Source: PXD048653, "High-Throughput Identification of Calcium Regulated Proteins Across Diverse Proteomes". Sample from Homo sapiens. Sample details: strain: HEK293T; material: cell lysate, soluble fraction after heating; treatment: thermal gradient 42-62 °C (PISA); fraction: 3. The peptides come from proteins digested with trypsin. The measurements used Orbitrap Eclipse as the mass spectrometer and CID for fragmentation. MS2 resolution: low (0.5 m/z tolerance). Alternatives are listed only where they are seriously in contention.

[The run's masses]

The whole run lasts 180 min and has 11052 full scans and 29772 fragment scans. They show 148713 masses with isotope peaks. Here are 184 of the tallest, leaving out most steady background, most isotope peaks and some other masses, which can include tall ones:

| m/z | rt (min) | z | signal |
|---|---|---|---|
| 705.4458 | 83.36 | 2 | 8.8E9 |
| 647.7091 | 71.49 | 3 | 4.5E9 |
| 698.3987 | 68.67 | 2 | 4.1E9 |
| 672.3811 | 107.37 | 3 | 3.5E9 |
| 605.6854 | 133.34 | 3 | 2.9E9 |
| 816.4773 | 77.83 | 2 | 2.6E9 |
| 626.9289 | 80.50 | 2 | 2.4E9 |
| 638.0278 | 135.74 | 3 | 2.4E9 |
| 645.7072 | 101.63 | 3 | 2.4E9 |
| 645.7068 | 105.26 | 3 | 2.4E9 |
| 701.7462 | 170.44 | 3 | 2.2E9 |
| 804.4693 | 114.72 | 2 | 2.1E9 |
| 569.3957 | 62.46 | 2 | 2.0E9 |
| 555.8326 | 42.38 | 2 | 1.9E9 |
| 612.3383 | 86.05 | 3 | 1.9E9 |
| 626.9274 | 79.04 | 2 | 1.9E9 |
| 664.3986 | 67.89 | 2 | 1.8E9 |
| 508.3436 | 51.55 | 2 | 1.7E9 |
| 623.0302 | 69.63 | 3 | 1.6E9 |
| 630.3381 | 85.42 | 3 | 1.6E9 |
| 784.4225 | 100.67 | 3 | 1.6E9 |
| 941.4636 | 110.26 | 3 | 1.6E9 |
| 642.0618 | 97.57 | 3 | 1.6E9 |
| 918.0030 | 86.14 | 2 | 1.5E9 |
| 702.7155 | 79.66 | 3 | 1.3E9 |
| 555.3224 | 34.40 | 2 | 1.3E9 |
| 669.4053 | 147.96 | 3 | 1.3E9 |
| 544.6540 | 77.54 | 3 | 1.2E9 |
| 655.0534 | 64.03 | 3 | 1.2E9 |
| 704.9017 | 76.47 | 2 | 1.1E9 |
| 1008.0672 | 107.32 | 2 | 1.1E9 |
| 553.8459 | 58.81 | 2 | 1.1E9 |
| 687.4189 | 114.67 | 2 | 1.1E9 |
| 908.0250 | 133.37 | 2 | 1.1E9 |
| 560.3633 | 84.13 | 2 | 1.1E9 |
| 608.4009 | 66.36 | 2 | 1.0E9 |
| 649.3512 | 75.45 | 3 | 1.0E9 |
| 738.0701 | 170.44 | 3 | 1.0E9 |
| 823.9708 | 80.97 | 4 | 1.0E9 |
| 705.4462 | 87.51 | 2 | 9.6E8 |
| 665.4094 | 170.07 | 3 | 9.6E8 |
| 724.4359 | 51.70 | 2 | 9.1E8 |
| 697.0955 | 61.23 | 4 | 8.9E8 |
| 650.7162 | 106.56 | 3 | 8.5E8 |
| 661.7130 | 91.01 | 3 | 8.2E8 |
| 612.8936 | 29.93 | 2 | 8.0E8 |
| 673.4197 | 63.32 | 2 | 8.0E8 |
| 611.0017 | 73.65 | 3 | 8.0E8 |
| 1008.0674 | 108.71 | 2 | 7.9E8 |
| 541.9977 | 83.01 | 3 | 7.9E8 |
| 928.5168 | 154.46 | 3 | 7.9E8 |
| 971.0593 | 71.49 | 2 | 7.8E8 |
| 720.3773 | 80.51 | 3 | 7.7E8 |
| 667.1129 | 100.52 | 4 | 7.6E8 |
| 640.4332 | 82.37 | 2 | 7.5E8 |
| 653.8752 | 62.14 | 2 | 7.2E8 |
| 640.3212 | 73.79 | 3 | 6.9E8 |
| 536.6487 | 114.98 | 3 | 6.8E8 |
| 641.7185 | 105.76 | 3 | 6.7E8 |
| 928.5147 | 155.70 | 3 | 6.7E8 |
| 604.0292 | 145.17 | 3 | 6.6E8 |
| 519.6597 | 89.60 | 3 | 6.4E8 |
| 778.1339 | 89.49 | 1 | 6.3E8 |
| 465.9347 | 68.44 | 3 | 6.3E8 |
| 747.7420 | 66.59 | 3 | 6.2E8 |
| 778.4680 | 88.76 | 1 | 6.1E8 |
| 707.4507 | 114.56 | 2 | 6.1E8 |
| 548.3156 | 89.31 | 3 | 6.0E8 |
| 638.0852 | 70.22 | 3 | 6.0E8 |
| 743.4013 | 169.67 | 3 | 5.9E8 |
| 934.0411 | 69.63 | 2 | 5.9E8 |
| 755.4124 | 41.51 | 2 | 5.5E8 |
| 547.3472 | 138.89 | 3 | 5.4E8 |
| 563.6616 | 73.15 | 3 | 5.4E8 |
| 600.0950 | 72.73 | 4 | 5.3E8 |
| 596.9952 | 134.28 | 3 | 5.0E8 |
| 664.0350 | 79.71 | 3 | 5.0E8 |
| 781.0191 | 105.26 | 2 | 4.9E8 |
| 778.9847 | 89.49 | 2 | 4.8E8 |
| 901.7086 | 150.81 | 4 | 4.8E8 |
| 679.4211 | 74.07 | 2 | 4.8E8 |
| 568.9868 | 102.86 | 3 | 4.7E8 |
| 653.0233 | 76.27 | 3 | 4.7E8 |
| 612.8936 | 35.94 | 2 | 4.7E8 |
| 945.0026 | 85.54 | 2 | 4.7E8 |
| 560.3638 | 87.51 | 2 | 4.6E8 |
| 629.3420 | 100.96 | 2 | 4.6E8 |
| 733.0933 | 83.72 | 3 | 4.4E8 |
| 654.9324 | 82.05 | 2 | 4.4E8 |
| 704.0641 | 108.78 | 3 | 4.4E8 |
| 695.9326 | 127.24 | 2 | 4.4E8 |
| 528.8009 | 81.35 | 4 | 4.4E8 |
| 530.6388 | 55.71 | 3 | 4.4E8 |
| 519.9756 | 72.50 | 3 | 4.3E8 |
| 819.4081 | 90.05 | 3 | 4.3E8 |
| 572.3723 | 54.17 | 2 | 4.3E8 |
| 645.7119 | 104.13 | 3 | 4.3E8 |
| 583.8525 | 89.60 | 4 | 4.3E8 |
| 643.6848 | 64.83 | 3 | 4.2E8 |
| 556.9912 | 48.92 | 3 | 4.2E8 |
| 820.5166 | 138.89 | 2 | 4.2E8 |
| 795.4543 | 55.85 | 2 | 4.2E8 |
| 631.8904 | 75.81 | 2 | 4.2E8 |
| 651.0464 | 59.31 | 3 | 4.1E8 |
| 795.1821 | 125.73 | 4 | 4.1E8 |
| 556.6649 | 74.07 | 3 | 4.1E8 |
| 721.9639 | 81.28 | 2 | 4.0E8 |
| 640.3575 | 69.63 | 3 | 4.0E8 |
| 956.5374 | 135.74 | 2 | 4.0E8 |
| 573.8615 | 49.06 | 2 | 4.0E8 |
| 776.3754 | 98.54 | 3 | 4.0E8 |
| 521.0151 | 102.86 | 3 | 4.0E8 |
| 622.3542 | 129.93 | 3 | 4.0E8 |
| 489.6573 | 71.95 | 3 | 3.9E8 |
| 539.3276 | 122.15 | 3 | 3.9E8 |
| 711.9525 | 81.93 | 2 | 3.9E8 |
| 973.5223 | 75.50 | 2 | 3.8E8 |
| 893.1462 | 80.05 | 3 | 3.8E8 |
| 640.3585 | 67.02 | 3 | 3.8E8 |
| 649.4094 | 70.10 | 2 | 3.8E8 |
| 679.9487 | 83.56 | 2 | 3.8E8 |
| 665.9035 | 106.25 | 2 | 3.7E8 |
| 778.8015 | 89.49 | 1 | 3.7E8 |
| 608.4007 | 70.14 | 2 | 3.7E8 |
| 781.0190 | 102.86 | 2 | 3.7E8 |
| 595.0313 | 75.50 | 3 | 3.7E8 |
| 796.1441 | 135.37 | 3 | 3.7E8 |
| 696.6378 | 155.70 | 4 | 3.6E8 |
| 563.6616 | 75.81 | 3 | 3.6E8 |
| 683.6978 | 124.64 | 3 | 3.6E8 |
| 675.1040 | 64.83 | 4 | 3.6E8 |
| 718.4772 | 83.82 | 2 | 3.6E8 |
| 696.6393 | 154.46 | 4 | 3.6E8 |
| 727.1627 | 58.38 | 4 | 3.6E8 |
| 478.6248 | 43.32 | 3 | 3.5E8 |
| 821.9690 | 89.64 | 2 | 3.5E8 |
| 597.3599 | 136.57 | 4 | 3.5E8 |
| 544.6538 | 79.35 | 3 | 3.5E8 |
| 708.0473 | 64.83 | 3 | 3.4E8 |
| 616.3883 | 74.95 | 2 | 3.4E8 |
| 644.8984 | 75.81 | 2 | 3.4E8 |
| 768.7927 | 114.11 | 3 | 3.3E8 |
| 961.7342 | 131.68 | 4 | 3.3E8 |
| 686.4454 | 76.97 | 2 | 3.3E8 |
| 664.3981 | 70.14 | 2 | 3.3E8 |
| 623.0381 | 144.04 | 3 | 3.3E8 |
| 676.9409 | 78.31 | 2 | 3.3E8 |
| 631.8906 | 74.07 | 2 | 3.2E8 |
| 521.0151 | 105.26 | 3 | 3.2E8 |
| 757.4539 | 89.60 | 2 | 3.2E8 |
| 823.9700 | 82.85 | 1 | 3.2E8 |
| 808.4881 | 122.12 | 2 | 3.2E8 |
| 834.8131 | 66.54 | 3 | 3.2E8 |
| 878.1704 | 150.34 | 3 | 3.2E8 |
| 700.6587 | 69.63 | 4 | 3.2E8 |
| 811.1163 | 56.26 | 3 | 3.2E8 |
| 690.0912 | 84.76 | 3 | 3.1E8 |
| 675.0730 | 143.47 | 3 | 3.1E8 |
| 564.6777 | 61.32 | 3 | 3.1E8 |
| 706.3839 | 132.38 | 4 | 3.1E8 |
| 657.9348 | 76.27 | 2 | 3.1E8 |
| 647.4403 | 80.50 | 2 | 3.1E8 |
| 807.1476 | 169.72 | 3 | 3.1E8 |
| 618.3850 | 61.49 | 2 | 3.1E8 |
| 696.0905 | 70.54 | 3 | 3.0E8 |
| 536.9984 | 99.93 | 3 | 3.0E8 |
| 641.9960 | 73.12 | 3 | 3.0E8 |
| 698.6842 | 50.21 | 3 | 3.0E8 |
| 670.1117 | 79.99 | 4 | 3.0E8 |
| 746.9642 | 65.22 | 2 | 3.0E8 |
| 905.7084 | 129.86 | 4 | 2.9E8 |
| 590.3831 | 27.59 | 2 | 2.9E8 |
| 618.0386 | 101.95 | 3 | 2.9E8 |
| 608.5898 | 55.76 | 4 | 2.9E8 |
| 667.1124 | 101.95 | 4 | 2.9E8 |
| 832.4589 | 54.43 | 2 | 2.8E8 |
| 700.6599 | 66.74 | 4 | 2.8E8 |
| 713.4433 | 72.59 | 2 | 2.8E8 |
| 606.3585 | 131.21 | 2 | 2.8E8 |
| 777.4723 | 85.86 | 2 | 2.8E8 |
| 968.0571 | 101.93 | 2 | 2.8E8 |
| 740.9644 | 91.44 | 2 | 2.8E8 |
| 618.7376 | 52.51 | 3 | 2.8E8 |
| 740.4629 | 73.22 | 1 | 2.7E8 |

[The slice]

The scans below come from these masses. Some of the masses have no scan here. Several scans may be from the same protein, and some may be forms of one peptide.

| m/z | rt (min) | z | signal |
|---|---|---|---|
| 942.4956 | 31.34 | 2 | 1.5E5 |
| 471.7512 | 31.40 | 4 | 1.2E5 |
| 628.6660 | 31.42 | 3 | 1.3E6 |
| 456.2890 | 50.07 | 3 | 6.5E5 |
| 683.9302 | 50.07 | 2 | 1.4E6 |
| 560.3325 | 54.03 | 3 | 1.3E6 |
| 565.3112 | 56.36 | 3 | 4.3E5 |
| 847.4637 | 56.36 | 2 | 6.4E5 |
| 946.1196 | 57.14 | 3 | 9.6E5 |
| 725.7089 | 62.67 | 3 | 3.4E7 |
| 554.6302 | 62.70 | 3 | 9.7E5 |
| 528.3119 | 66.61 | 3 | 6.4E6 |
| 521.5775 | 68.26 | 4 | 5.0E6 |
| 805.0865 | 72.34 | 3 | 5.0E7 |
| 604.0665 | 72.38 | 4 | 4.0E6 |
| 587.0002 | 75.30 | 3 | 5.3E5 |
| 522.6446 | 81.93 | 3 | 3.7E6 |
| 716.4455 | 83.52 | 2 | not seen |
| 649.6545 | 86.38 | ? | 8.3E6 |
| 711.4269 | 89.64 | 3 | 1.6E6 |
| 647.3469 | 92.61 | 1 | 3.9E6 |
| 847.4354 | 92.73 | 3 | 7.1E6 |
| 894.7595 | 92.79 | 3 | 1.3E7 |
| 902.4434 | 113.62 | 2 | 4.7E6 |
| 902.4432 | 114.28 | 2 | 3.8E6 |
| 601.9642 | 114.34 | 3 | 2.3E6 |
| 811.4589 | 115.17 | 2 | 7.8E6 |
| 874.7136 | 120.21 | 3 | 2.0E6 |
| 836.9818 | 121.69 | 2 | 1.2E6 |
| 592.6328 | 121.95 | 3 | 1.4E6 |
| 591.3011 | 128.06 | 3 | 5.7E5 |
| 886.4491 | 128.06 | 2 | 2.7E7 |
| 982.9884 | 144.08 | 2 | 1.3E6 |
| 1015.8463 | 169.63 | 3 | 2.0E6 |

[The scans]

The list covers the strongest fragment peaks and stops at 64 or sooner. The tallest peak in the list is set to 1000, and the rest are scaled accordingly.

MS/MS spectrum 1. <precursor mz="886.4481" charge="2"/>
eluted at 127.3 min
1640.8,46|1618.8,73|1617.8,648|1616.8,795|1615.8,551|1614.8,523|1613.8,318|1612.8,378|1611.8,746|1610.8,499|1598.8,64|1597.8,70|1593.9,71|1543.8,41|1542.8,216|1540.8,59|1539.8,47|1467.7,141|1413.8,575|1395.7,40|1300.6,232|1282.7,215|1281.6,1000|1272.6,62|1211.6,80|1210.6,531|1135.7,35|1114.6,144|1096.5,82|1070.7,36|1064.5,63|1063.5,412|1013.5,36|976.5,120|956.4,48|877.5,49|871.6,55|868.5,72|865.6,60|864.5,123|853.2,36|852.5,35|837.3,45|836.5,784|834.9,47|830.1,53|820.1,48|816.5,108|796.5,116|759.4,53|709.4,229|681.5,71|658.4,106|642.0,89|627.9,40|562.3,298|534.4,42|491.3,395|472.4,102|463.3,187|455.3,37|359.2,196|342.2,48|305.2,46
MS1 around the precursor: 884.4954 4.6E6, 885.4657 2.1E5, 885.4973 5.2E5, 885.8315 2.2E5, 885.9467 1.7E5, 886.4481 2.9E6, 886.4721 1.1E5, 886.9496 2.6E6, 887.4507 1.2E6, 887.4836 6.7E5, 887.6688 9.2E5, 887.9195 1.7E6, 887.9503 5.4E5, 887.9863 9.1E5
Assignments: y3 +PSR 359.2, y4 +L 472.4, y5 +W 658.4, y6 +T 759.4, y7 +G 816.5, y8 +C(cam) 976.5, y9 +S 1063.5, y10 +F 1210.6, y11 +A 1281.6, b1 +(tmtpro)-W 491.3, b2 +A 562.3, b3 +F 709.4, b4 +S 796.5, b5 +C(cam) 956.4, b6 +G 1013.5, b7 +T 1114.6, b8 +W 1300.6, b9 +L 1413.8, b11 +PS 1597.8, y3-NH3 342.2, y4-NH3 455.3, b7-H2O 1096.5, b9-H2O 1395.7, a1 463.3, a2 534.4, a3 681.5, a8 1272.6, prec-H2O++ 877.5, y9 13C 1064.5, y10 13C 1211.6, b11 13C 1598.8
Matches:
1. (tmtpro)-WAFSC(cam)GTWLPSR | almost certain, 99%

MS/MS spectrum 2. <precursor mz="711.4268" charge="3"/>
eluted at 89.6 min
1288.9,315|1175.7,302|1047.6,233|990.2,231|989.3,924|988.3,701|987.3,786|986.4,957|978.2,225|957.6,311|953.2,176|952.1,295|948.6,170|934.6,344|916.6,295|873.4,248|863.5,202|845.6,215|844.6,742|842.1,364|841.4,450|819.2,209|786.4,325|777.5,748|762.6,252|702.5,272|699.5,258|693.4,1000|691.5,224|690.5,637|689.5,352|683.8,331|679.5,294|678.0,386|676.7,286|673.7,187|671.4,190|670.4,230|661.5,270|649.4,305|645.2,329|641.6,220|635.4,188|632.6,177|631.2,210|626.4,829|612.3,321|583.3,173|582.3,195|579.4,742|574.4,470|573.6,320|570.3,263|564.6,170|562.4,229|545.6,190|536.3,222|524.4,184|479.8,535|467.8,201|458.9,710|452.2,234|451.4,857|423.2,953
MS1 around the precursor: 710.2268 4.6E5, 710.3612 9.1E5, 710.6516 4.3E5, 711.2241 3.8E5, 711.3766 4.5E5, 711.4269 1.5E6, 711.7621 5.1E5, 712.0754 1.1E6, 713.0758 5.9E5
Assignments: y1 +K(tmtpro) 451.4, y2 +Q 579.4, y4 +HQ 844.6, y5 +L 957.6, y8++ +ALQ 635.4, b3 +(tmtpro)-GSS 536.3, b4 +I 649.4, b5 +L 762.6, b6 +T 863.5, b7 +A 934.6, b7++ 467.8, b8 +L 1047.6, b8++ 524.4, b9 +Q 1175.7, b10 +L 1288.9, b10++ 645.2, b12++ +HQ 777.5, b13++ +Q 841.4, y3-H2O 689.5, b7-H2O 916.6, b7-H2O++ 458.9, y2-NH3 or y12+++ 562.4, y1 13C 452.2
Matches:
1. (tmtpro)-GSSILTALQLHQQK(tmtpro) | almost certain, 99%

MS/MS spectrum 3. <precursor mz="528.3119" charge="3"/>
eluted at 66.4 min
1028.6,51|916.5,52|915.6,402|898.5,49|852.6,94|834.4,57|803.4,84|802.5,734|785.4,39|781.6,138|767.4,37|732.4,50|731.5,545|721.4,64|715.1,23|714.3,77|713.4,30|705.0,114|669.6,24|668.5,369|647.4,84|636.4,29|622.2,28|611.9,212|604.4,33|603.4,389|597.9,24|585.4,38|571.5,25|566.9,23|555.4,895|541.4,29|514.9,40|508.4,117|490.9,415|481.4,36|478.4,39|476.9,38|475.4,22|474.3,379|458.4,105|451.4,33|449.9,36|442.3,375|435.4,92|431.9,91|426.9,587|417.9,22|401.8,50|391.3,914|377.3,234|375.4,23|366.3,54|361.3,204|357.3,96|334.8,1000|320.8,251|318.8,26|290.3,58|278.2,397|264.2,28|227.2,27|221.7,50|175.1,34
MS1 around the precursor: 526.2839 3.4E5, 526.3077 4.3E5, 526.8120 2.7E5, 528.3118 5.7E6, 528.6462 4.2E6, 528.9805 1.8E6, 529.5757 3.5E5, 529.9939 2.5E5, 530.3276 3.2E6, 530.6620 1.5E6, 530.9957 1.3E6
Assignments: y1 +R 175.1, y2 +D 290.3, y3 +A 361.3, y4 +L 474.3, y5 +E 603.4, y6 +Q 731.5, y6++ 366.3, y7 +A 802.5, y7++ 401.8, y8 +I 915.6, y8++ 458.4, y9 +L 1028.6, y9++ 514.9, y10++ +L 571.5, b1 +(tmtpro)-H 442.3, b1++ 221.7, b2++ +L 278.2, b3 +L 668.5, b3++ 334.8, b4 +I 781.6, b4++ 391.3, b5 +A 852.6, b5++ 426.9, b6++ +Q 490.9, b8++ +EL 611.9, b9++ +A 647.4, b10++ +D 705.0, y5-H2O 585.4, y6-H2O++ 357.3, y7-NH3 785.4, b5-H2O++ 417.9, b2 or b7++ 555.4, y4 13C 475.4, y5 13C 604.4, b3 13C 669.6, y6 13C 732.4, y7 13C 803.4, y8 13C 916.5
Matches:
1. (tmtpro)-HLLIAQELADR | almost certain, 99%

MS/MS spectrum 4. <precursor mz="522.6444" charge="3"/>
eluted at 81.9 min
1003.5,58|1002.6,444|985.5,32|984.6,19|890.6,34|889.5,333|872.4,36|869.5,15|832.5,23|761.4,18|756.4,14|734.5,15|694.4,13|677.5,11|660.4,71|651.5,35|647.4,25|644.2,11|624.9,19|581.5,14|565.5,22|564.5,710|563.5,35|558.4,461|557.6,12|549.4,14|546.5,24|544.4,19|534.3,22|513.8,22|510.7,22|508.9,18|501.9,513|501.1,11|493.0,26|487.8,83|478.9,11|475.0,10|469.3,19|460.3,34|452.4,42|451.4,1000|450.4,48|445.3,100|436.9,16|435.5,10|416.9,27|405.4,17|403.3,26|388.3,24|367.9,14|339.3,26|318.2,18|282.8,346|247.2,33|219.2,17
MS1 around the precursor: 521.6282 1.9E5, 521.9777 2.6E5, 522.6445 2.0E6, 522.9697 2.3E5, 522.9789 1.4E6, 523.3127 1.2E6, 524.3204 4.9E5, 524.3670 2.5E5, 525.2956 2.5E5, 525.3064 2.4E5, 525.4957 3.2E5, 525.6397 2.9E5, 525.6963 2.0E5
Assignments: y1 +K(tmtpro) 451.4, y2 +I 564.5, y2++ 282.8, y3++ +I 339.3, y5++ +AG 403.3, y6++ +N 460.3, b2 +VF 247.2, b5 +ASE 534.3, b6 +L 647.4, b7 +N 761.4, b8 +A 832.5, b8++ 416.9, b9 +G 889.5, b9++ 445.3, b10 +I 1002.6, b10++ 501.9, b11++ +I 558.4, y2-H2O 546.5, y10-H2O++ 651.5, b9-NH3 872.4, b10-NH3 985.5, b10-H2O++ 493.0, y1 13C 452.4, y2 13C 565.5, b9 13C 890.6, b10 13C 1003.5
Matches:
1. VFASELNAGIIK(tmtpro) | almost certain, 99%

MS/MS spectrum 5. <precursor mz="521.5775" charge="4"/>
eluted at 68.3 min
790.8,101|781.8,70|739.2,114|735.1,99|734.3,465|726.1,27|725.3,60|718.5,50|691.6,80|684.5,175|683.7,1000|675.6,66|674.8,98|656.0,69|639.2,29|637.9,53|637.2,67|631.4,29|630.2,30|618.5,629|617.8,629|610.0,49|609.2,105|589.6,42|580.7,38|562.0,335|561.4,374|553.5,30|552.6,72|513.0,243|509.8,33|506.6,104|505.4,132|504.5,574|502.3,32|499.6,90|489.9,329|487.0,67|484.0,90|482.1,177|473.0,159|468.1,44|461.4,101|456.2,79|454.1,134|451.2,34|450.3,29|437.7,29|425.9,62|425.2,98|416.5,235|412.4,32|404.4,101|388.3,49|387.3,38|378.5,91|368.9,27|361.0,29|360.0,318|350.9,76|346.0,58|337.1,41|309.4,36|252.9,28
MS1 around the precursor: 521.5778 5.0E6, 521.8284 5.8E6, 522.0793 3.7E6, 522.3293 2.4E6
Assignments: y4++ 404.4, y5++ +V 454.1, y7++ +NT 561.4, y8++ +L 617.8, y9++ +M 683.7, y10++ +T 734.3, y10+++ 489.9, y11++ +L 790.8, b4 718.5, b4++ 360.0, b5++ +M 425.2, b6++ +L 482.1, b6-H2O++ 473.0, y6++ or b2 504.5
Matches:
1. AK(tmtpro)LTMLNTVSK(tmtpro)IR | almost certain, 99%

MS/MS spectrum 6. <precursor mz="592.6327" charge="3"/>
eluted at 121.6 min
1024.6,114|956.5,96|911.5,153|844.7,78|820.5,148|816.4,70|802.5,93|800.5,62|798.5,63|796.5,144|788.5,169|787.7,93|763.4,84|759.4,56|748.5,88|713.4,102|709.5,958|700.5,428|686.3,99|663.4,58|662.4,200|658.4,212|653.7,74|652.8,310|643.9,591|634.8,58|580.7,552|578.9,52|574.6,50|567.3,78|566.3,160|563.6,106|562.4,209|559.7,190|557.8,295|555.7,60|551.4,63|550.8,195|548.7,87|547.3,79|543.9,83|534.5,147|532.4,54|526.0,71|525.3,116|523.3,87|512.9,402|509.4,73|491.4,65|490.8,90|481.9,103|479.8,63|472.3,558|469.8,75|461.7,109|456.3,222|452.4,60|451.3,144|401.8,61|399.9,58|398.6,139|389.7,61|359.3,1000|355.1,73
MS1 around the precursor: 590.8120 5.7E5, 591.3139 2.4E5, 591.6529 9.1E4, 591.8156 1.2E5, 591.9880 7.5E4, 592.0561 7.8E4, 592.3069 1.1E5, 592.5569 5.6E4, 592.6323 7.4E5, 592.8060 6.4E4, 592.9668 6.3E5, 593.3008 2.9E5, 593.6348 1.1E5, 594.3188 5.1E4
Relative to scan 1, the neutral mass is about 3.99 Da heavier. The peaks in common include scan 1's b1, b2, b4, b5, y3 and y4. Shifted by that mass: that scan's y5 to 662.4, y6 to 763.4, y7 to 820.5.
Assignments: y3 +PSR 359.3, y4 +L 472.3, y5 +W(kyn) 662.4, y6 +T 763.4, y7 +G 820.5, y8++ +C(cam) 490.8, b1 +(tmtpro)-W 491.4, b2 +A 562.4, b4 +FS 796.5, b5 +C(cam) 956.5, b7++ +GT 557.8, b8++ +W(kyn) 652.8, y7-H2O 802.5, y8-H2O++ 481.9, y9-H2O++ 525.3, b9-H2O++ 700.5, y9++ or a2 534.5, b3 or b9++ 709.5, y5 13C 663.4
Matches:
1. (tmtpro)-WAFSC(cam)GTW(kyn)LPSR | highly likely, 85%

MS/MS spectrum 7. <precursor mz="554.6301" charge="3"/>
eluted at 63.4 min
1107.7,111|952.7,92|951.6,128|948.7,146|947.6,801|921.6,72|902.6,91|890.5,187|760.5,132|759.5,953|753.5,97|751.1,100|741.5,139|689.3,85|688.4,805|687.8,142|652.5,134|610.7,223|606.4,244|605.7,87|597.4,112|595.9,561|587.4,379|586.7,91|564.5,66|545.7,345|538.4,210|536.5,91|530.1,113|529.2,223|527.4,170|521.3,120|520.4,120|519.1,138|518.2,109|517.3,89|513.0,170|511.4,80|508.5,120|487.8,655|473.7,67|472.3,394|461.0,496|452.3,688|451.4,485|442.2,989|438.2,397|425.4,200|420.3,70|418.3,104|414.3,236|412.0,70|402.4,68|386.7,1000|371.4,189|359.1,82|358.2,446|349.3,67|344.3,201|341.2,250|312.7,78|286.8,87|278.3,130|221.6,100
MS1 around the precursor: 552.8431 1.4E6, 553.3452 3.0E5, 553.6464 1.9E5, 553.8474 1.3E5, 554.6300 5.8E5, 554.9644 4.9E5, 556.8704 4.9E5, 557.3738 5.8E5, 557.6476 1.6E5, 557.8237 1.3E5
Assignments: y4 472.3, y5 +D 587.4, y6 +T 688.4, y7 +A 759.5, y8 +M 890.5, y9 +G 947.6, y10 +C(cam) 1107.7, y11++ +L 610.7, b1 +(tmtpro)-H 442.2, b1++ 221.6, b2++ +L 278.3, b3++ +C(cam) 358.2, b4++ +G 386.7, b5++ +M 452.3, b6++ +A 487.8, b7++ +T 538.4, b8++ +D 595.9, b9++ +L 652.5, b10++ +A 687.8, y3-H2O 341.2, y7-H2O 741.5, y7-H2O++ 371.4, b3-H2O++ 349.3, a1 414.3, a2 527.4, y6 13C 689.3, y7 13C 760.5, y9 13C 948.7
Matches:
1. (tmtpro)-HLC(cam)GMATDLALR | almost certain, 99%

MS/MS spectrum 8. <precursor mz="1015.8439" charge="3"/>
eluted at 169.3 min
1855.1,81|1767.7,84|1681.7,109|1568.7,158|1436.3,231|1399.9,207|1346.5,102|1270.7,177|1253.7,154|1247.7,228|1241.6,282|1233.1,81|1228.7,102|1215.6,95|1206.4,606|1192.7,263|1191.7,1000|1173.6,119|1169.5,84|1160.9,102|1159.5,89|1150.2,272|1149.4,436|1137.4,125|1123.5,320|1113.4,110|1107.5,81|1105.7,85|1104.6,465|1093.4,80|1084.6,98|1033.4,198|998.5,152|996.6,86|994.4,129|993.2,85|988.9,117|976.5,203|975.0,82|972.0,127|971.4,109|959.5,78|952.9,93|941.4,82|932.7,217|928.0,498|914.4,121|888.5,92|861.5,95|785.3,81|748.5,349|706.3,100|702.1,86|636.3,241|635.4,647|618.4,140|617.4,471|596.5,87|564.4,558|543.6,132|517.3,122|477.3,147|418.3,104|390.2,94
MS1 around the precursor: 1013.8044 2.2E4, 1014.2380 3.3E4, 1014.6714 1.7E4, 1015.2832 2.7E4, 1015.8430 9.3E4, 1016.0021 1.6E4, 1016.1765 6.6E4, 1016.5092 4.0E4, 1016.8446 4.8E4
Assignments: y3 +QSR 390.2, y4 +S 477.3, y5 +S 564.4, y6 +A 635.4, y7 +I 748.5, y8 +L 861.5, y9 +D 976.5, y10 +F 1123.5, y11 +F 1270.7, y16 1855.1, y16++ 928.0, y17++ +S 971.4, b1 +(tmtpro)-I 418.3, b3 +AQ 617.4, b6 +PSM 932.7, b7++ +T 517.3, b8 +A 1104.6, b9 +S 1191.7, b9++ 596.5, b14++ 888.5, b17++ +FFD 1093.4, b18++ +L 1149.4, b19++ +I 1206.4, b20++ +A 1241.6, b24++ 1436.3, y9-NH3 959.5, y11-NH3 1253.7, b9-H2O 1173.6, y12 or b11-NH3 1399.9, b3 13C 618.4, y6 13C 636.3, b8 13C 1105.7, b9 13C 1192.7
Matches:
1. (tmtpro)-IAQPSMTASPQTEEFFDLIASSQSR | almost certain, 99%

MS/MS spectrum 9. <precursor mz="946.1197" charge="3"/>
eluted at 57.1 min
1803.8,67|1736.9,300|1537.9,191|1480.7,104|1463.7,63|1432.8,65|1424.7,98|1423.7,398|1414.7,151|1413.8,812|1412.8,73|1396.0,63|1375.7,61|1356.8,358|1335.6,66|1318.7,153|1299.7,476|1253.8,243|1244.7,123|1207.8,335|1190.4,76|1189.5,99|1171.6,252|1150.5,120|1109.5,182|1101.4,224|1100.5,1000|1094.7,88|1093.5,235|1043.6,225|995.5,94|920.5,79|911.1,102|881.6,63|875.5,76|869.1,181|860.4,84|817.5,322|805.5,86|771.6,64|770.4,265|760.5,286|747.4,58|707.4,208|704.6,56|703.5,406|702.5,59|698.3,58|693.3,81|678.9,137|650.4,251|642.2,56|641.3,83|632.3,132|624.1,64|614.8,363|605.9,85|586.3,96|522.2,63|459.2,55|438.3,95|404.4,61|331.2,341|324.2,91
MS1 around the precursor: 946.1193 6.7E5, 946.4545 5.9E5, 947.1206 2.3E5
Assignments: y4 331.2, y5 +Q 459.2, y7 +QC(cam) 747.4, y8 +Q 875.5, y10 +PQ 1100.5, y13 +PPE 1423.7, y14 +G 1480.7, y15 +G 1537.9, b1 +(tmtpro)-V 404.4, b3 +DL 632.3, b4 +A 703.5, b5 +G 760.5, b6 +G 817.5, b8 +PE 1043.6, b9 +Q 1171.6, b9++ 586.3, b10++ +G 614.8, b11 +A 1299.7, b11++ 650.4, b12 +G 1356.8, b12++ 678.9, b13 +G 1413.8, b13++ 707.4, b16 +PPE 1736.9, b16++ 869.1, b20++ 1109.5, b21++ +C(cam) 1189.5, b22++ +Q 1253.8, y14-NH3 1463.7, b13-H2O++ 698.3, b22-H2O++ 1244.7, b4 13C 704.6, y10 13C 1101.4, b13 13C 1414.7, y13 13C 1424.7
Matches:
1. (tmtpro)-VDLAGGPEQGAGGPPEPQQQC(cam)QPGAS | almost certain, 99%

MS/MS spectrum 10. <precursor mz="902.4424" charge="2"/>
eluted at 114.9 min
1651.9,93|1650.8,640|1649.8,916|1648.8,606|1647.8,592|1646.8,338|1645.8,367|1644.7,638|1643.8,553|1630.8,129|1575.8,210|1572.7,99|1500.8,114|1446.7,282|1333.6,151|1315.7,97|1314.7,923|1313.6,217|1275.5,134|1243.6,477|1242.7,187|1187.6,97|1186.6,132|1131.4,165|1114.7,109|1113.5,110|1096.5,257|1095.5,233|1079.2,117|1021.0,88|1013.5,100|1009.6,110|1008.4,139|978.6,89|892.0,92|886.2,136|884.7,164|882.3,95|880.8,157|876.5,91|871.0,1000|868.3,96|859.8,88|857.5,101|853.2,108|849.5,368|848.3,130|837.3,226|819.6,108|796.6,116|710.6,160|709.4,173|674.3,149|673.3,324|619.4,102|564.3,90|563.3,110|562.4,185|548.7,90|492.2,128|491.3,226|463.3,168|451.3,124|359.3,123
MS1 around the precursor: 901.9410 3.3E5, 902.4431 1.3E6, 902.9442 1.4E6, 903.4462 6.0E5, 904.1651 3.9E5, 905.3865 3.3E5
Compared with scan 1, the neutral mass is about 31.99 Da heavier. The peaks in common include that scan's b1, b2, b3, b6 and y3. Shifted by that mass: scan 1's y8 to 1008.4, y9 to 1095.5, y10 to 1242.7, y11 to 1313.6.
Assignments: y3 +PSR 359.3, y8 1008.4, y9 +S 1095.5, y10 +F 1242.7, y11 +A 1313.6, b1 +(tmtpro)-W 491.3, b2 +A 562.4, b3 +F 709.4, b6 +SC(cam)G 1013.5, y5-NH3 673.3, b7-H2O 1096.5, b8-H2O 1314.7, a1 463.3, y5-NH3 13C 674.3, y8 13C 1009.6, b8-H2O 13C 1315.7
Matches:
1. (tmtpro)-WAFSC(cam)GTW(diox)LPSR | highly likely, 90%

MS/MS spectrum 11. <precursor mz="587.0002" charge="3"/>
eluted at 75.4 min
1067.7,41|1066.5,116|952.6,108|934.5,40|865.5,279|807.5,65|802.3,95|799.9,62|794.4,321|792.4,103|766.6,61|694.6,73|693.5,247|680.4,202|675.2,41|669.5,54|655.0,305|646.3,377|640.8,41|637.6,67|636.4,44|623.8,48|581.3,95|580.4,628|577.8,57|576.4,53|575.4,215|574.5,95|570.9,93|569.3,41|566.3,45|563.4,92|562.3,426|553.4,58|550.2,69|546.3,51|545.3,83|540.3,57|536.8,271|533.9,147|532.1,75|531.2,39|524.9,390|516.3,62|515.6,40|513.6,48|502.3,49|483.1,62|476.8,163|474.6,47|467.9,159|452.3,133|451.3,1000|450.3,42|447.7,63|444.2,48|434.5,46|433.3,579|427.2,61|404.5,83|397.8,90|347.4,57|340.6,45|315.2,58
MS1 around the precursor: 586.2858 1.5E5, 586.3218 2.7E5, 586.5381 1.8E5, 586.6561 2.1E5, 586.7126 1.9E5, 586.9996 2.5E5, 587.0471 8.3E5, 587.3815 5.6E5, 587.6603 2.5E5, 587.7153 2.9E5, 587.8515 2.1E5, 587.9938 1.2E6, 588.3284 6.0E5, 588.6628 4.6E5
Assignments: y1 +K(tmtpro) 451.3, y2 +E 580.4, y3 +L 693.5, y4 +N 807.5, y4++ 404.5, y7++ +NAS 540.3, b3 +(tmtpro)-FEV 680.4, b4 +N 794.4, b4++ 397.8, b5 +A 865.5, b6 +S 952.6, b6++ 476.8, b7 +N 1066.5, b7++ 533.9, b6-H2O++ 467.9, b7-H2O++ 524.9, a2 553.4, b5++ or y1-H2O 433.3, y3 13C 694.6, b7 13C 1067.7
Matches:
1. (tmtpro)-FEVNASNLEK(tmtpro) | almost certain, 99%

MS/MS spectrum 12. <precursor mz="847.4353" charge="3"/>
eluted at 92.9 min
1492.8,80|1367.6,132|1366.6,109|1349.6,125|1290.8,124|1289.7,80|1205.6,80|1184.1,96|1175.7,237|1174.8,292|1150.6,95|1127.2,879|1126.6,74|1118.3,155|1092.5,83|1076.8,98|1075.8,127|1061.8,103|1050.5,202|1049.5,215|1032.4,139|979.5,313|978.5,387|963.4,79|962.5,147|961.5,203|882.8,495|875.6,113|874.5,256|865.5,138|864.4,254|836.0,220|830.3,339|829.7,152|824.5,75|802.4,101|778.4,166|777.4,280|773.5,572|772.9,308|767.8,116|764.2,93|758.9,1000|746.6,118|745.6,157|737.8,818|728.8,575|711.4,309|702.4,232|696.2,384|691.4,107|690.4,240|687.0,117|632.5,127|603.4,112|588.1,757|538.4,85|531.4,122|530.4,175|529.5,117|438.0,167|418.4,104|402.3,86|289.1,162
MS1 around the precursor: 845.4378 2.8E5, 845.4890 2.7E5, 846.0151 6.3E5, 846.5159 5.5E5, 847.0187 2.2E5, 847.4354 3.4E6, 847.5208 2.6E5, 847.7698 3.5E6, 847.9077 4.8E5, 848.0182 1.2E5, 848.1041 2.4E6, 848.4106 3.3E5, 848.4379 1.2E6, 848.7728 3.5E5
Assignments: y2 +NR 289.1, y3 +I 402.3, y4 +Q 530.4, y5 +C(cam) 690.4, y6 +S 777.4, y7 +S 864.4, y8 +N 978.5, y9 +A 1049.5, y10 +T 1150.6, y12 +DT 1366.6, b1 +(tmtpro)-I 418.4, b3 +LT 632.5, b4 +L 745.6, b5++ +E 438.0, b7 +SN 1075.8, b7++ 538.4, b8++ +V 588.1, b9 +D 1289.7, b10++ +T 696.2, b14++ 882.8, b18++ 1126.6, y9-NH3 1032.4, y12-NH3 1349.6, b10-H2O++ 687.0, b11-H2O++ 737.8, b12-H2O++ 772.9, b13-H2O++ 830.3, b6 or y8-NH3 961.5, b8 or b19-H2O++ 1174.8, y5 13C 691.4, y6 13C 778.4, y7 13C 865.5, b7 13C 1076.8
Matches:
1. (tmtpro)-ILTLESNVDTTANSSC(cam)QINR | almost certain, 99%

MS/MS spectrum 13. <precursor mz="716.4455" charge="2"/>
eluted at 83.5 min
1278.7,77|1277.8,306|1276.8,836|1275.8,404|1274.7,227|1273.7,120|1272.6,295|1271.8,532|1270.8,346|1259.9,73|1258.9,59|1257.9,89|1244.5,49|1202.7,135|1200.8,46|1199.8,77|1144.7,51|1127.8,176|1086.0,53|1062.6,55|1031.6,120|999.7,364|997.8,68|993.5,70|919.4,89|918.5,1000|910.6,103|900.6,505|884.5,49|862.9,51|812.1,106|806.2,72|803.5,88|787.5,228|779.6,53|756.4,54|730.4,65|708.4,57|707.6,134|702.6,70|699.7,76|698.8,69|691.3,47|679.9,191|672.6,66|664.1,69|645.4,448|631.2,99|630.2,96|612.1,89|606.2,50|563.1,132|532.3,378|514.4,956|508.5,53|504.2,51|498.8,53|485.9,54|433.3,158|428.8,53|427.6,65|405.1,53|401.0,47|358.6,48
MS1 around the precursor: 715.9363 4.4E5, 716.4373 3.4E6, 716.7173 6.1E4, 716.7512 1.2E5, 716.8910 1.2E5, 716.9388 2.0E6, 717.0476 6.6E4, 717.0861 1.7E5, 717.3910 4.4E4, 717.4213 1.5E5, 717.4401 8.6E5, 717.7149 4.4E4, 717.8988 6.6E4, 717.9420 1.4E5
Assignments: y4 514.4, y7 +ASD 787.5, y8 +I 900.6, y9 +V 999.7, b1 +(tmtpro)-Q 433.3, b2 +V 532.3, b3 +I 645.4, b5 +AS 803.5, b6 +D 918.5, b7 +L 1031.6, b8 +I 1144.7, b9 +I 1257.9, b8-NH3 1127.8, prec-H2O++ 707.6, b6 13C 919.4, b9 13C 1258.9
Matches:
1. (tmtpro)-QVIASDLIIR | almost certain, 99%

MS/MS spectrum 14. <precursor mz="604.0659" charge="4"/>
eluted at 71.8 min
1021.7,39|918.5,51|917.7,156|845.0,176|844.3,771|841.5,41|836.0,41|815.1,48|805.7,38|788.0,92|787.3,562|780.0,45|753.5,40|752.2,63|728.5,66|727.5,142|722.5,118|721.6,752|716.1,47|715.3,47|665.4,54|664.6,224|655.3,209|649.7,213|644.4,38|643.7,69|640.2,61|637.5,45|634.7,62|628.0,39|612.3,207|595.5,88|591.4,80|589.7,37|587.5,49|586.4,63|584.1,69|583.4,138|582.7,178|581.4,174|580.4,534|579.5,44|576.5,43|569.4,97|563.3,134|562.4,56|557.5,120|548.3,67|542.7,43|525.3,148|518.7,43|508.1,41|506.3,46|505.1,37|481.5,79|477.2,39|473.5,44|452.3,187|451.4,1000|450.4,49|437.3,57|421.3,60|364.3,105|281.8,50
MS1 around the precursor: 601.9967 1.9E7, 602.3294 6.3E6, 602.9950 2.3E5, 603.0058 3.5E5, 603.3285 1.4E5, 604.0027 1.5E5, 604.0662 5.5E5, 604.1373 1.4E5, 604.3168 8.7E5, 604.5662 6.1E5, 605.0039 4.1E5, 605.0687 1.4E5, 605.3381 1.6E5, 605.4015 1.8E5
Assignments: y1 +K(tmtpro) 451.4, y2 +E 580.4, y3 +F 727.5, y3++ 364.3, y4 +N 841.5, b2 +(tmtpro)-DR 576.5, b7++ 582.7, b8++ +Y 664.6, b9++ +N 721.6, b10++ +M 787.3, b11++ +N 844.3, b12++ +F 917.7, y2-H2O 562.4, y2-NH3 563.3, y1 13C 452.3, y2 13C 581.4, y3 13C 728.5
Matches:
1. (tmtpro)-DRVPTYQYNMNFEK(tmtpro) | almost certain, 99%

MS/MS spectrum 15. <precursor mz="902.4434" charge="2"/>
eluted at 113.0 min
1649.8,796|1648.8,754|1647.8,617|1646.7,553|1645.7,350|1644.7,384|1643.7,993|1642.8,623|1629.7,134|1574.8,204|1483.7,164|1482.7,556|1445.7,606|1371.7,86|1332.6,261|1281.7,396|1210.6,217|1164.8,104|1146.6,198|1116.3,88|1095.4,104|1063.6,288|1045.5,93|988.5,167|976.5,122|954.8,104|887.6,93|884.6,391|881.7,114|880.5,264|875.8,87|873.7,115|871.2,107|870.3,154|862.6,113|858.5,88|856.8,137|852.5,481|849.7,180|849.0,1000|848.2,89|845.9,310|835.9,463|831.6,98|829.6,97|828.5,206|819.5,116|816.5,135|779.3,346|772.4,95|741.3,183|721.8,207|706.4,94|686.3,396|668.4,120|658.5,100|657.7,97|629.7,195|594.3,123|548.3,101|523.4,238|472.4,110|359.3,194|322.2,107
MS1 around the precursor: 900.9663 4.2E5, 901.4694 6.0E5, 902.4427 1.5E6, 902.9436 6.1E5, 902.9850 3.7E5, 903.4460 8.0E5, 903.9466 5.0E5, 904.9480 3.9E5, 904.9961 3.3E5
Against scan 1, the neutral mass is about 31.99 Da heavier. Shared peaks include scan 1's y3, y4, y5, y7, y8, y9, y10 and y11. Shifted by that mass: that scan's b1 to 523.4, b2 to 594.3, b3 to 741.3, b4 to 828.5, b5 to 988.5.
Assignments: y3 +PSR 359.3, y4 +L 472.4, y5 +W 658.5, y7 +GT 816.5, y8 +C(cam) 976.5, y9 +S 1063.6, y10 +F 1210.6, y11 +A 1281.7, b1 +(tmtpro)-W(diox) 523.4, b2 +A 594.3, b3 +F 741.3, b4 +S 828.5, b5 +C(cam) 988.5, b6 +G 1045.5, b7 +T 1146.6, b8 +W 1332.6, b9 +L 1445.7, b11 +PS 1629.7, b4 13C 829.6
Matches:
1. (tmtpro)-W(diox)AFSC(cam)GTWLPSR | highly likely, 90%

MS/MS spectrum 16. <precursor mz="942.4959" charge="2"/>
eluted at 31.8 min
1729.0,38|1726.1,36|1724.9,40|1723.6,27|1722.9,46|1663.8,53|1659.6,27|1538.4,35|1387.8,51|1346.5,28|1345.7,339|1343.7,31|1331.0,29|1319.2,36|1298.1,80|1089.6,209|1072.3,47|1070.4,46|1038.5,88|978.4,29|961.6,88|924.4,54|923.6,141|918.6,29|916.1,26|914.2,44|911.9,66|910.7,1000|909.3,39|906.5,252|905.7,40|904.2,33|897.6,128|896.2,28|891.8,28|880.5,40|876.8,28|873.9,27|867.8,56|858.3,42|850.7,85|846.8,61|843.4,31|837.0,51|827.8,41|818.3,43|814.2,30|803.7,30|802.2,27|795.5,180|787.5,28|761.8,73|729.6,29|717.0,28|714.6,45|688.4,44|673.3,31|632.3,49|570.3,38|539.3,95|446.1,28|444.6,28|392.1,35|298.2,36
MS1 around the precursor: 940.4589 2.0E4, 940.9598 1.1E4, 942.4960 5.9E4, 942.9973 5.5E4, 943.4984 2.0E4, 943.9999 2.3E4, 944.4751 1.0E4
Assignments: y4 795.5, y5 +Q 923.6, y6 +D 1038.5, y9 +PPL 1345.7, b2 +(tmtpro)-SM(ox) 539.3, b6 961.6, b7 +Q 1089.6, y5-NH3 906.5, y5 13C 924.4
Matches:
1. (tmtpro)-SM(ox)PPLDQPSC(cam)K(tmtpro) | almost certain, 99%

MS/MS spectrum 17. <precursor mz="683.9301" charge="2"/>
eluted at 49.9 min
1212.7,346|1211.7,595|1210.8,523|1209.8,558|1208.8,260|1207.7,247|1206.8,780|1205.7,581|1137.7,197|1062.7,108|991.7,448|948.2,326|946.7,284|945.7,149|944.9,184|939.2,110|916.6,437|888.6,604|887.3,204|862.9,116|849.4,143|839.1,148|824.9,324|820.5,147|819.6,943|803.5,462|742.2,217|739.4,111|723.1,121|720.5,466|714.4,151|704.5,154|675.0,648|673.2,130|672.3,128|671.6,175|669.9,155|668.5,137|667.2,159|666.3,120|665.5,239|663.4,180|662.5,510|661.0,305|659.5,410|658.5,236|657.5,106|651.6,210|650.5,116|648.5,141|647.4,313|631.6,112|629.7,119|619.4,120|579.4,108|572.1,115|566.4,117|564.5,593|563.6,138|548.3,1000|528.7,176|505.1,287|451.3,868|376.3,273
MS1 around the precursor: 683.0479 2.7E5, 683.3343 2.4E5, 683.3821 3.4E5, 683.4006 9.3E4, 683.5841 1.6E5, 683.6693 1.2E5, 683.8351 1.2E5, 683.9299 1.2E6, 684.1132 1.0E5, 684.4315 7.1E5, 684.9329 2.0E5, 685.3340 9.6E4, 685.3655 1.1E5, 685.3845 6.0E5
Assignments: y1 +K(tmtpro) 451.3, y2 +L 564.5, y4 +GV 720.5, y5 +V 819.6, y7 +GD 991.7, b1 +(tmtpro)-A 376.3, b3 +GD 548.3, b4 +V 647.4, b5 +G 704.5, b6 +V 803.5, b7 +L 916.6, a4 619.4, prec-H2O++ 675.0, b4 13C 648.5, y5 13C 820.5
Matches:
1. (tmtpro)-AGDVGVLK(tmtpro) | almost certain, 99%

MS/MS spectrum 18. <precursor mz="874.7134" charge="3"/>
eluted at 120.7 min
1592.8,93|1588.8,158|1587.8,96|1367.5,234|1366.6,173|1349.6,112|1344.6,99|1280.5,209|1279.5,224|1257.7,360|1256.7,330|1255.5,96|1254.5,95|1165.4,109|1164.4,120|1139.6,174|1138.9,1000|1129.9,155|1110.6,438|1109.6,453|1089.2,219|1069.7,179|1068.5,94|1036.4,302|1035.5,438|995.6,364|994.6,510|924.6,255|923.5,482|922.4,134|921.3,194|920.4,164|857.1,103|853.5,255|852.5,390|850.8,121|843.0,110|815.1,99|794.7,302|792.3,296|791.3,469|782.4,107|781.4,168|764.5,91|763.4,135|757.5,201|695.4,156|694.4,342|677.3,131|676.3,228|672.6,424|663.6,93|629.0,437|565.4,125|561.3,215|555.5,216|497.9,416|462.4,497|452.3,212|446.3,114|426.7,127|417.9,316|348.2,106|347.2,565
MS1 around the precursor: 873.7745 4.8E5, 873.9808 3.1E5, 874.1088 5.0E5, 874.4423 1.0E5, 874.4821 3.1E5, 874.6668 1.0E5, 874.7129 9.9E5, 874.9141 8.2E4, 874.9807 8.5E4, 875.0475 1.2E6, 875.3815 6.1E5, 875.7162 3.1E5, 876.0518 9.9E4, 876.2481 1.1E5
Assignments: y3 +DGR 347.2, y4 +V 446.3, y5 +D 561.3, y6 +D 676.3, y7 +D 791.3, y8 +E 920.4, y9 +D 1035.5, y10 +E 1164.4, y11 +D 1279.5, y12 +S 1366.6, y13++ +F 757.5, y14++ +D 815.1, y17++ +AAA 921.3, b1 +(tmtpro)-F 452.3, b2 +L 565.4, b3 +E 694.4, b4 +S 781.4, b5 +A 852.5, b6 +A 923.5, b6++ 462.4, b7 +A 994.6, b7++ 497.9, b8 +D 1109.6, b8++ 555.5, b9 +F 1256.7, b9++ 629.0, b10++ +S 672.6, b12 +DE 1587.8, b12++ 794.7, b17++ 1089.2, b18++ +V 1138.9, b4-H2O 763.4, b10-H2O++ 663.6, b13-H2O++ 843.0, y6 13C 677.3, b3 13C 695.4, b4 13C 782.4, y7 13C 792.3, b5 13C 853.5, b6 13C 924.6, b7 13C 995.6, y9 13C 1036.4, y10 13C 1165.4, y11 13C 1280.5
Matches:
1. (tmtpro)-FLESAAADFSDEDEDDDVDGR | almost certain, 99%

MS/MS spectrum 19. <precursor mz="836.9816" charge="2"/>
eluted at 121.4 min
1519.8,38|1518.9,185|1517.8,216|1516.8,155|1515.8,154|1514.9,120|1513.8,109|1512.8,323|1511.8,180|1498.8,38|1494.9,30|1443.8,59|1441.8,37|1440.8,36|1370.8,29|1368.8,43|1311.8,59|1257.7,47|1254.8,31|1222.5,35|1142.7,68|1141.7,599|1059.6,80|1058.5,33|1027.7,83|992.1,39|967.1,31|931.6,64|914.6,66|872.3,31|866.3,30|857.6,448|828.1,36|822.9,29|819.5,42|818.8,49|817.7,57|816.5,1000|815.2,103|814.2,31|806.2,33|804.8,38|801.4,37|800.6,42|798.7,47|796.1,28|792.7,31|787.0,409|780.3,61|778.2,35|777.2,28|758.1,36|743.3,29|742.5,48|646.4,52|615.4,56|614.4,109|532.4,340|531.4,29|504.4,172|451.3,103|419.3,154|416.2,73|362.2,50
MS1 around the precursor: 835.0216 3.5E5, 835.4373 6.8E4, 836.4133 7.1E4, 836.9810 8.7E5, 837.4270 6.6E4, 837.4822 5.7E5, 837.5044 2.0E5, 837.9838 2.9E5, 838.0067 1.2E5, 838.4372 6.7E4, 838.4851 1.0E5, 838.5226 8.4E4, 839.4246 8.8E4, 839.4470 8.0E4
Assignments: y4 416.2, y6 +TE 646.4, y8 +GI 816.5, y9 +D 931.6, y11 +PL 1141.7, y12 +L 1254.8, y13 +G 1311.8, b1 +(tmtpro)-G 362.2, b2 +G 419.3, b3 +L 532.4, b6 +PLD 857.6, b7 +G 914.6, b8 +I 1027.7, b10 +TE 1257.7, b11 +L 1370.8, b12 +A 1441.8, b13 +G 1498.8, a3 504.4, prec-H2O++ 828.1, y11 13C 1142.7
Matches:
1. (tmtpro)-GGLPLDGITELAGR | almost certain, 99%

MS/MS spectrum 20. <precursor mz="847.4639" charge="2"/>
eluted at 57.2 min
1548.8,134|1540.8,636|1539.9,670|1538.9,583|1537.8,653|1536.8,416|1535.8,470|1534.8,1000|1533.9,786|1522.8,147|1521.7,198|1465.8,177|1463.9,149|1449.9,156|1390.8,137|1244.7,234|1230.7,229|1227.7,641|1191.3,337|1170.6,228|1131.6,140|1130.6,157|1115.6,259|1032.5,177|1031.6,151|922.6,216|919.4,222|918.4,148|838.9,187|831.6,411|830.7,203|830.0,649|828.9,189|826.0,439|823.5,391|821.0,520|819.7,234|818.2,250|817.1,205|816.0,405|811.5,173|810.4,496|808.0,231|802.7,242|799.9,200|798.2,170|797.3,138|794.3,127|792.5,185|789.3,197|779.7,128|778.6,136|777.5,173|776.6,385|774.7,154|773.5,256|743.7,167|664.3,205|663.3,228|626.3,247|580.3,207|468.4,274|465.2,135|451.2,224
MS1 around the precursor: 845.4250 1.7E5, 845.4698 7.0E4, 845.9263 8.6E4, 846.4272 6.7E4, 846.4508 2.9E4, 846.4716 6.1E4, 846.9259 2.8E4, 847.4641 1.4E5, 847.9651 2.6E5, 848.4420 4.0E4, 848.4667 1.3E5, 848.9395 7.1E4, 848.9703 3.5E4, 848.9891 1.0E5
Assignments: y9 918.4, y10 +I 1031.6, y11 +V 1130.6, b1 +(tmtpro)-C(cam) 465.2, b3 +VV 663.3, b4 +I 776.6, b9-H2O 1244.7, b4 13C 777.5, y11 13C 1131.6
Matches:
1. (tmtpro)-C(cam)VVIGLQSTGEAR | highly likely, 90%

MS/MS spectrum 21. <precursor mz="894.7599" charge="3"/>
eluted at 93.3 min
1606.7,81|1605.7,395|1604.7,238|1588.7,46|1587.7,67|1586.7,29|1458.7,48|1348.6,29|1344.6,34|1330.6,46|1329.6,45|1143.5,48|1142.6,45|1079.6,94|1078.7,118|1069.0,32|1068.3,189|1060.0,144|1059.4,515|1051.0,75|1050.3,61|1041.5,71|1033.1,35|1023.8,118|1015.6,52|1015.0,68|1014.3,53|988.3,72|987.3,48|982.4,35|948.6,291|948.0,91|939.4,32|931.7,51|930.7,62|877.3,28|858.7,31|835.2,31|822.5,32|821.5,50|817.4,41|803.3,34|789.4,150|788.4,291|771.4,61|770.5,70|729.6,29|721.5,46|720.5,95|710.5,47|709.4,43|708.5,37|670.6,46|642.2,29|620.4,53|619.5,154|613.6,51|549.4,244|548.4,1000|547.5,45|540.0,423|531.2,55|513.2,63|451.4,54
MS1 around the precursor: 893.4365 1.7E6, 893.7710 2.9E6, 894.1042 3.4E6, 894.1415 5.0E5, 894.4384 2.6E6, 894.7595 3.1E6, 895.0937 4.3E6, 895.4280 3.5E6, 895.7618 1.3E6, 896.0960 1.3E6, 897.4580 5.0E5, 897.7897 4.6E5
Assignments: y1 +K(tmtpro) 451.4, y2 +P 548.4, y3 +A 619.5, y4 +T 720.5, y5 +T 821.5, y7 +PC(cam) 1078.7, y7++ 540.0, y13++ 835.2, y15++ +PE 948.0, b7 788.4, b10 +PEQ 1142.6, b15 1604.7, b20++ 1068.3, b15-H2O 1586.7, b15-NH3 1587.7, b19-H2O++ 1023.8, b20-H2O++ 1059.4, y2 13C 549.4, y3 13C 620.4, y4 13C 721.5, b7 13C 789.4, y5 13C 822.5, y7 13C 1079.6, b15-NH3 13C 1588.7
Matches:
1. EPFDLGEPEQSNGGFPC(cam)TTAPK(tmtpro) | almost certain, 99%

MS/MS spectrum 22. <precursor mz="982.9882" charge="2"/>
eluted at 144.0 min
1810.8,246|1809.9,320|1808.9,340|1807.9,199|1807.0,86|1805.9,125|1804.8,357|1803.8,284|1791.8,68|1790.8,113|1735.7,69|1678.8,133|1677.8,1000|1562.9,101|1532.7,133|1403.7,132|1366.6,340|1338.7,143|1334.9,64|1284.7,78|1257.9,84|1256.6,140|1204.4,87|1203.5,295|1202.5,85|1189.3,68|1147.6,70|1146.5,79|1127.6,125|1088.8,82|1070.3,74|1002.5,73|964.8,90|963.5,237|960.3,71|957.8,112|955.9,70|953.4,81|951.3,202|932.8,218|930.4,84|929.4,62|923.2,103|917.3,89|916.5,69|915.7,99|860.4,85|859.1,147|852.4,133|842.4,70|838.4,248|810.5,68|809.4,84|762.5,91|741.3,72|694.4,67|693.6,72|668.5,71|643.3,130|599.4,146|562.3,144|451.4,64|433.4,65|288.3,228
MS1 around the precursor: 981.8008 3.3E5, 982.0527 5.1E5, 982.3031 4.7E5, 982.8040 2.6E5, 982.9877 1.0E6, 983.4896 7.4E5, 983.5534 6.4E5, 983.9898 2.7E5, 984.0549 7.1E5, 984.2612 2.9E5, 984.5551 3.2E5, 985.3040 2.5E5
Assignments: y2 +LR 288.3, y5 +PVD 599.4, y6 +Y 762.5, y8 +FW(diox) 1127.6, y9 +E 1256.6, y10 +F 1403.7, y11 +E 1532.7, b1 +(tmtpro)-Q 433.4, b2 +E 562.3, b4 +FE 838.4, b6 +FW(diox) 1203.5, b7 +Y 1366.6, b10 +PVD 1677.8, b11 +L 1790.8, y7-NH3 963.5, b6 13C 1204.4, b10 13C 1678.8, b11 13C 1791.8
Matches:
1. (tmtpro)-QEFEFW(diox)YPVDLR | highly likely, 90%

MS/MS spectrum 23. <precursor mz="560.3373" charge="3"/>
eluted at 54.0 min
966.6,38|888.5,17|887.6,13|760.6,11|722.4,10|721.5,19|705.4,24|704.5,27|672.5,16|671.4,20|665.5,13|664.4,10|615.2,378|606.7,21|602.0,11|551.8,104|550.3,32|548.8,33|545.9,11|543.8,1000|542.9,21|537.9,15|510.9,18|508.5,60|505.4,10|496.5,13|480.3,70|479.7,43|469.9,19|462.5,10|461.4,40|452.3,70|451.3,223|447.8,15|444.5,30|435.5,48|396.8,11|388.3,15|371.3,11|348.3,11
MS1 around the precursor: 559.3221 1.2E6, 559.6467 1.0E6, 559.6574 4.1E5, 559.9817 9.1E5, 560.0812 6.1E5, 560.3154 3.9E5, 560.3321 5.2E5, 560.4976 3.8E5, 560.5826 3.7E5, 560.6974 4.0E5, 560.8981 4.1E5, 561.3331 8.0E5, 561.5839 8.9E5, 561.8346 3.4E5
Assignments: y1 +K(tmtpro) 451.3, y2 +V 550.3, b6++ 444.5, b7++ +A 479.7, b8++ +G 508.5, b10++ +NV 615.2, y4-NH3 704.5, y1 13C 452.3
Matches:
1. (tmtpro)-GVPLSEAGNVK(tmtpro) | almost certain, 99%

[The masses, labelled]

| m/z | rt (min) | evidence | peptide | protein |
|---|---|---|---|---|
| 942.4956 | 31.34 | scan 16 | (tmtpro)-SM(ox)PPLDQPSC(cam)K(tmtpro) | SH3GL1 |
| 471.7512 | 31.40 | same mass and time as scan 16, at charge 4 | (tmtpro)-SM(ox)PPLDQPSC(cam)K(tmtpro) | SH3GL1 |
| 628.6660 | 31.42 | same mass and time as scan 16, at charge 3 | (tmtpro)-SM(ox)PPLDQPSC(cam)K(tmtpro) | SH3GL1 |
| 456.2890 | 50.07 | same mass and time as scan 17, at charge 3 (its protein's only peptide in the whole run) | (tmtpro)-AGDVGVLK(tmtpro) | ANKZF1 (rests on one peptide) |
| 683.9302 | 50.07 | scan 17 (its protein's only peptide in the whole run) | (tmtpro)-AGDVGVLK(tmtpro) | ANKZF1 (rests on one peptide) |
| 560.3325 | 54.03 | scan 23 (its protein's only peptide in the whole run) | (tmtpro)-GVPLSEAGNVK(tmtpro) | WHAMM (rests on one peptide) |
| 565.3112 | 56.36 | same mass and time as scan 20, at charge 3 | (tmtpro)-C(cam)VVIGLQSTGEAR | SBNO1 (or a close relative) |
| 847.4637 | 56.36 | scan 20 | (tmtpro)-C(cam)VVIGLQSTGEAR | SBNO1 (or a close relative) |
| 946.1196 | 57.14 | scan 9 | (tmtpro)-VDLAGGPEQGAGGPPEPQQQC(cam)QPGAS | GPSM1 |
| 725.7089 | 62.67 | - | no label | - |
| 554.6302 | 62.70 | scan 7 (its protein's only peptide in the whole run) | (tmtpro)-HLC(cam)GMATDLALR | TRMT13 (rests on one peptide) |
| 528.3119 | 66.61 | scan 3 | (tmtpro)-HLLIAQELADR | GPSM1 |
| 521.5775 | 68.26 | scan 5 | AK(tmtpro)LTMLNTVSK(tmtpro)IR | SH3GL1 |
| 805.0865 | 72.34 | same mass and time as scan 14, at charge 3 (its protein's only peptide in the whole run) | (tmtpro)-DRVPTYQYNMNFEK(tmtpro) | CASP7 (rests on one peptide) |
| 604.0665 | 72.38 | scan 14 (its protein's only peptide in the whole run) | (tmtpro)-DRVPTYQYNMNFEK(tmtpro) | CASP7 (rests on one peptide) |
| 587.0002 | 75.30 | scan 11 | (tmtpro)-FEVNASNLEK(tmtpro) | LARS1 |
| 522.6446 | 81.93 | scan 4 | VFASELNAGIIK(tmtpro) | LARS1 |
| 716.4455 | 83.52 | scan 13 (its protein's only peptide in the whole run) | (tmtpro)-QVIASDLIIR | LRP2 (rests on one peptide) |
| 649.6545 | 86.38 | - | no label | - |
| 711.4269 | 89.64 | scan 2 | (tmtpro)-GSSILTALQLHQQK(tmtpro) | XRCC3 |
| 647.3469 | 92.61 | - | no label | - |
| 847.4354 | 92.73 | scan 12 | (tmtpro)-ILTLESNVDTTANSSC(cam)QINR | STRN |
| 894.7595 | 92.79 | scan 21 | EPFDLGEPEQSNGGFPC(cam)TTAPK(tmtpro) | SH3GL1 |
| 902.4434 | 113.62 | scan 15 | (tmtpro)-W(diox)AFSC(cam)GTWLPSR | AASDHPPT |
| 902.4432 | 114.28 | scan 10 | (tmtpro)-WAFSC(cam)GTW(diox)LPSR | AASDHPPT |
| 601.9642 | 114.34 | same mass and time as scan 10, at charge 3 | (tmtpro)-WAFSC(cam)GTW(diox)LPSR | AASDHPPT |
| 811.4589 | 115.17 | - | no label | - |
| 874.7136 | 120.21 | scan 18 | (tmtpro)-FLESAAADFSDEDEDDDVDGR | STRN |
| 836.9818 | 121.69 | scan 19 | (tmtpro)-GGLPLDGITELAGR | XRCC3 |
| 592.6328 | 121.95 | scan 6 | (tmtpro)-WAFSC(cam)GTW(kyn)LPSR | AASDHPPT |
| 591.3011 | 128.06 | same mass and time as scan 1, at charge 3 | (tmtpro)-WAFSC(cam)GTWLPSR | AASDHPPT |
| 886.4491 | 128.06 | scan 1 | (tmtpro)-WAFSC(cam)GTWLPSR | AASDHPPT |
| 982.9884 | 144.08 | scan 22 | (tmtpro)-QEFEFW(diox)YPVDLR | LARS1 |
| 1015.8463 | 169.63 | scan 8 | (tmtpro)-IAQPSMTASPQTEEFFDLIASSQSR | GPSM1 |

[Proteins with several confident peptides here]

- Scans 2 and 19: 2 peptides of DNA repair protein XRCC3 (XRCC3, O43542). These scans cover residues 59-72 and 95-108 of its 346 residues.
- Scans 3, 8 and 9: 3 peptides of G-protein-signaling modulator 1 (GPSM1, Q86YR5). These scans cover residues 315-325, 537-561 and 650-675 of its 675 residues.
- Scans 4, 11 and 22: 3 peptides of Leucine--tRNA ligase, cytoplasmic (LARS1, Q9P2J5). These scans cover residues 30-39, 660-671 and 796-807 of its 1176 residues.
- Scans 5, 16 and 21: 3 peptides of Endophilin-A2 (SH3GL1, Q99961). These scans cover residues 66-78, 261-282 and 302-312 of its 368 residues.
- Scans 12 and 18: 2 peptides of Striatin (STRN, O43815). These scans cover residues 236-256 and 650-669 of its 780 residues.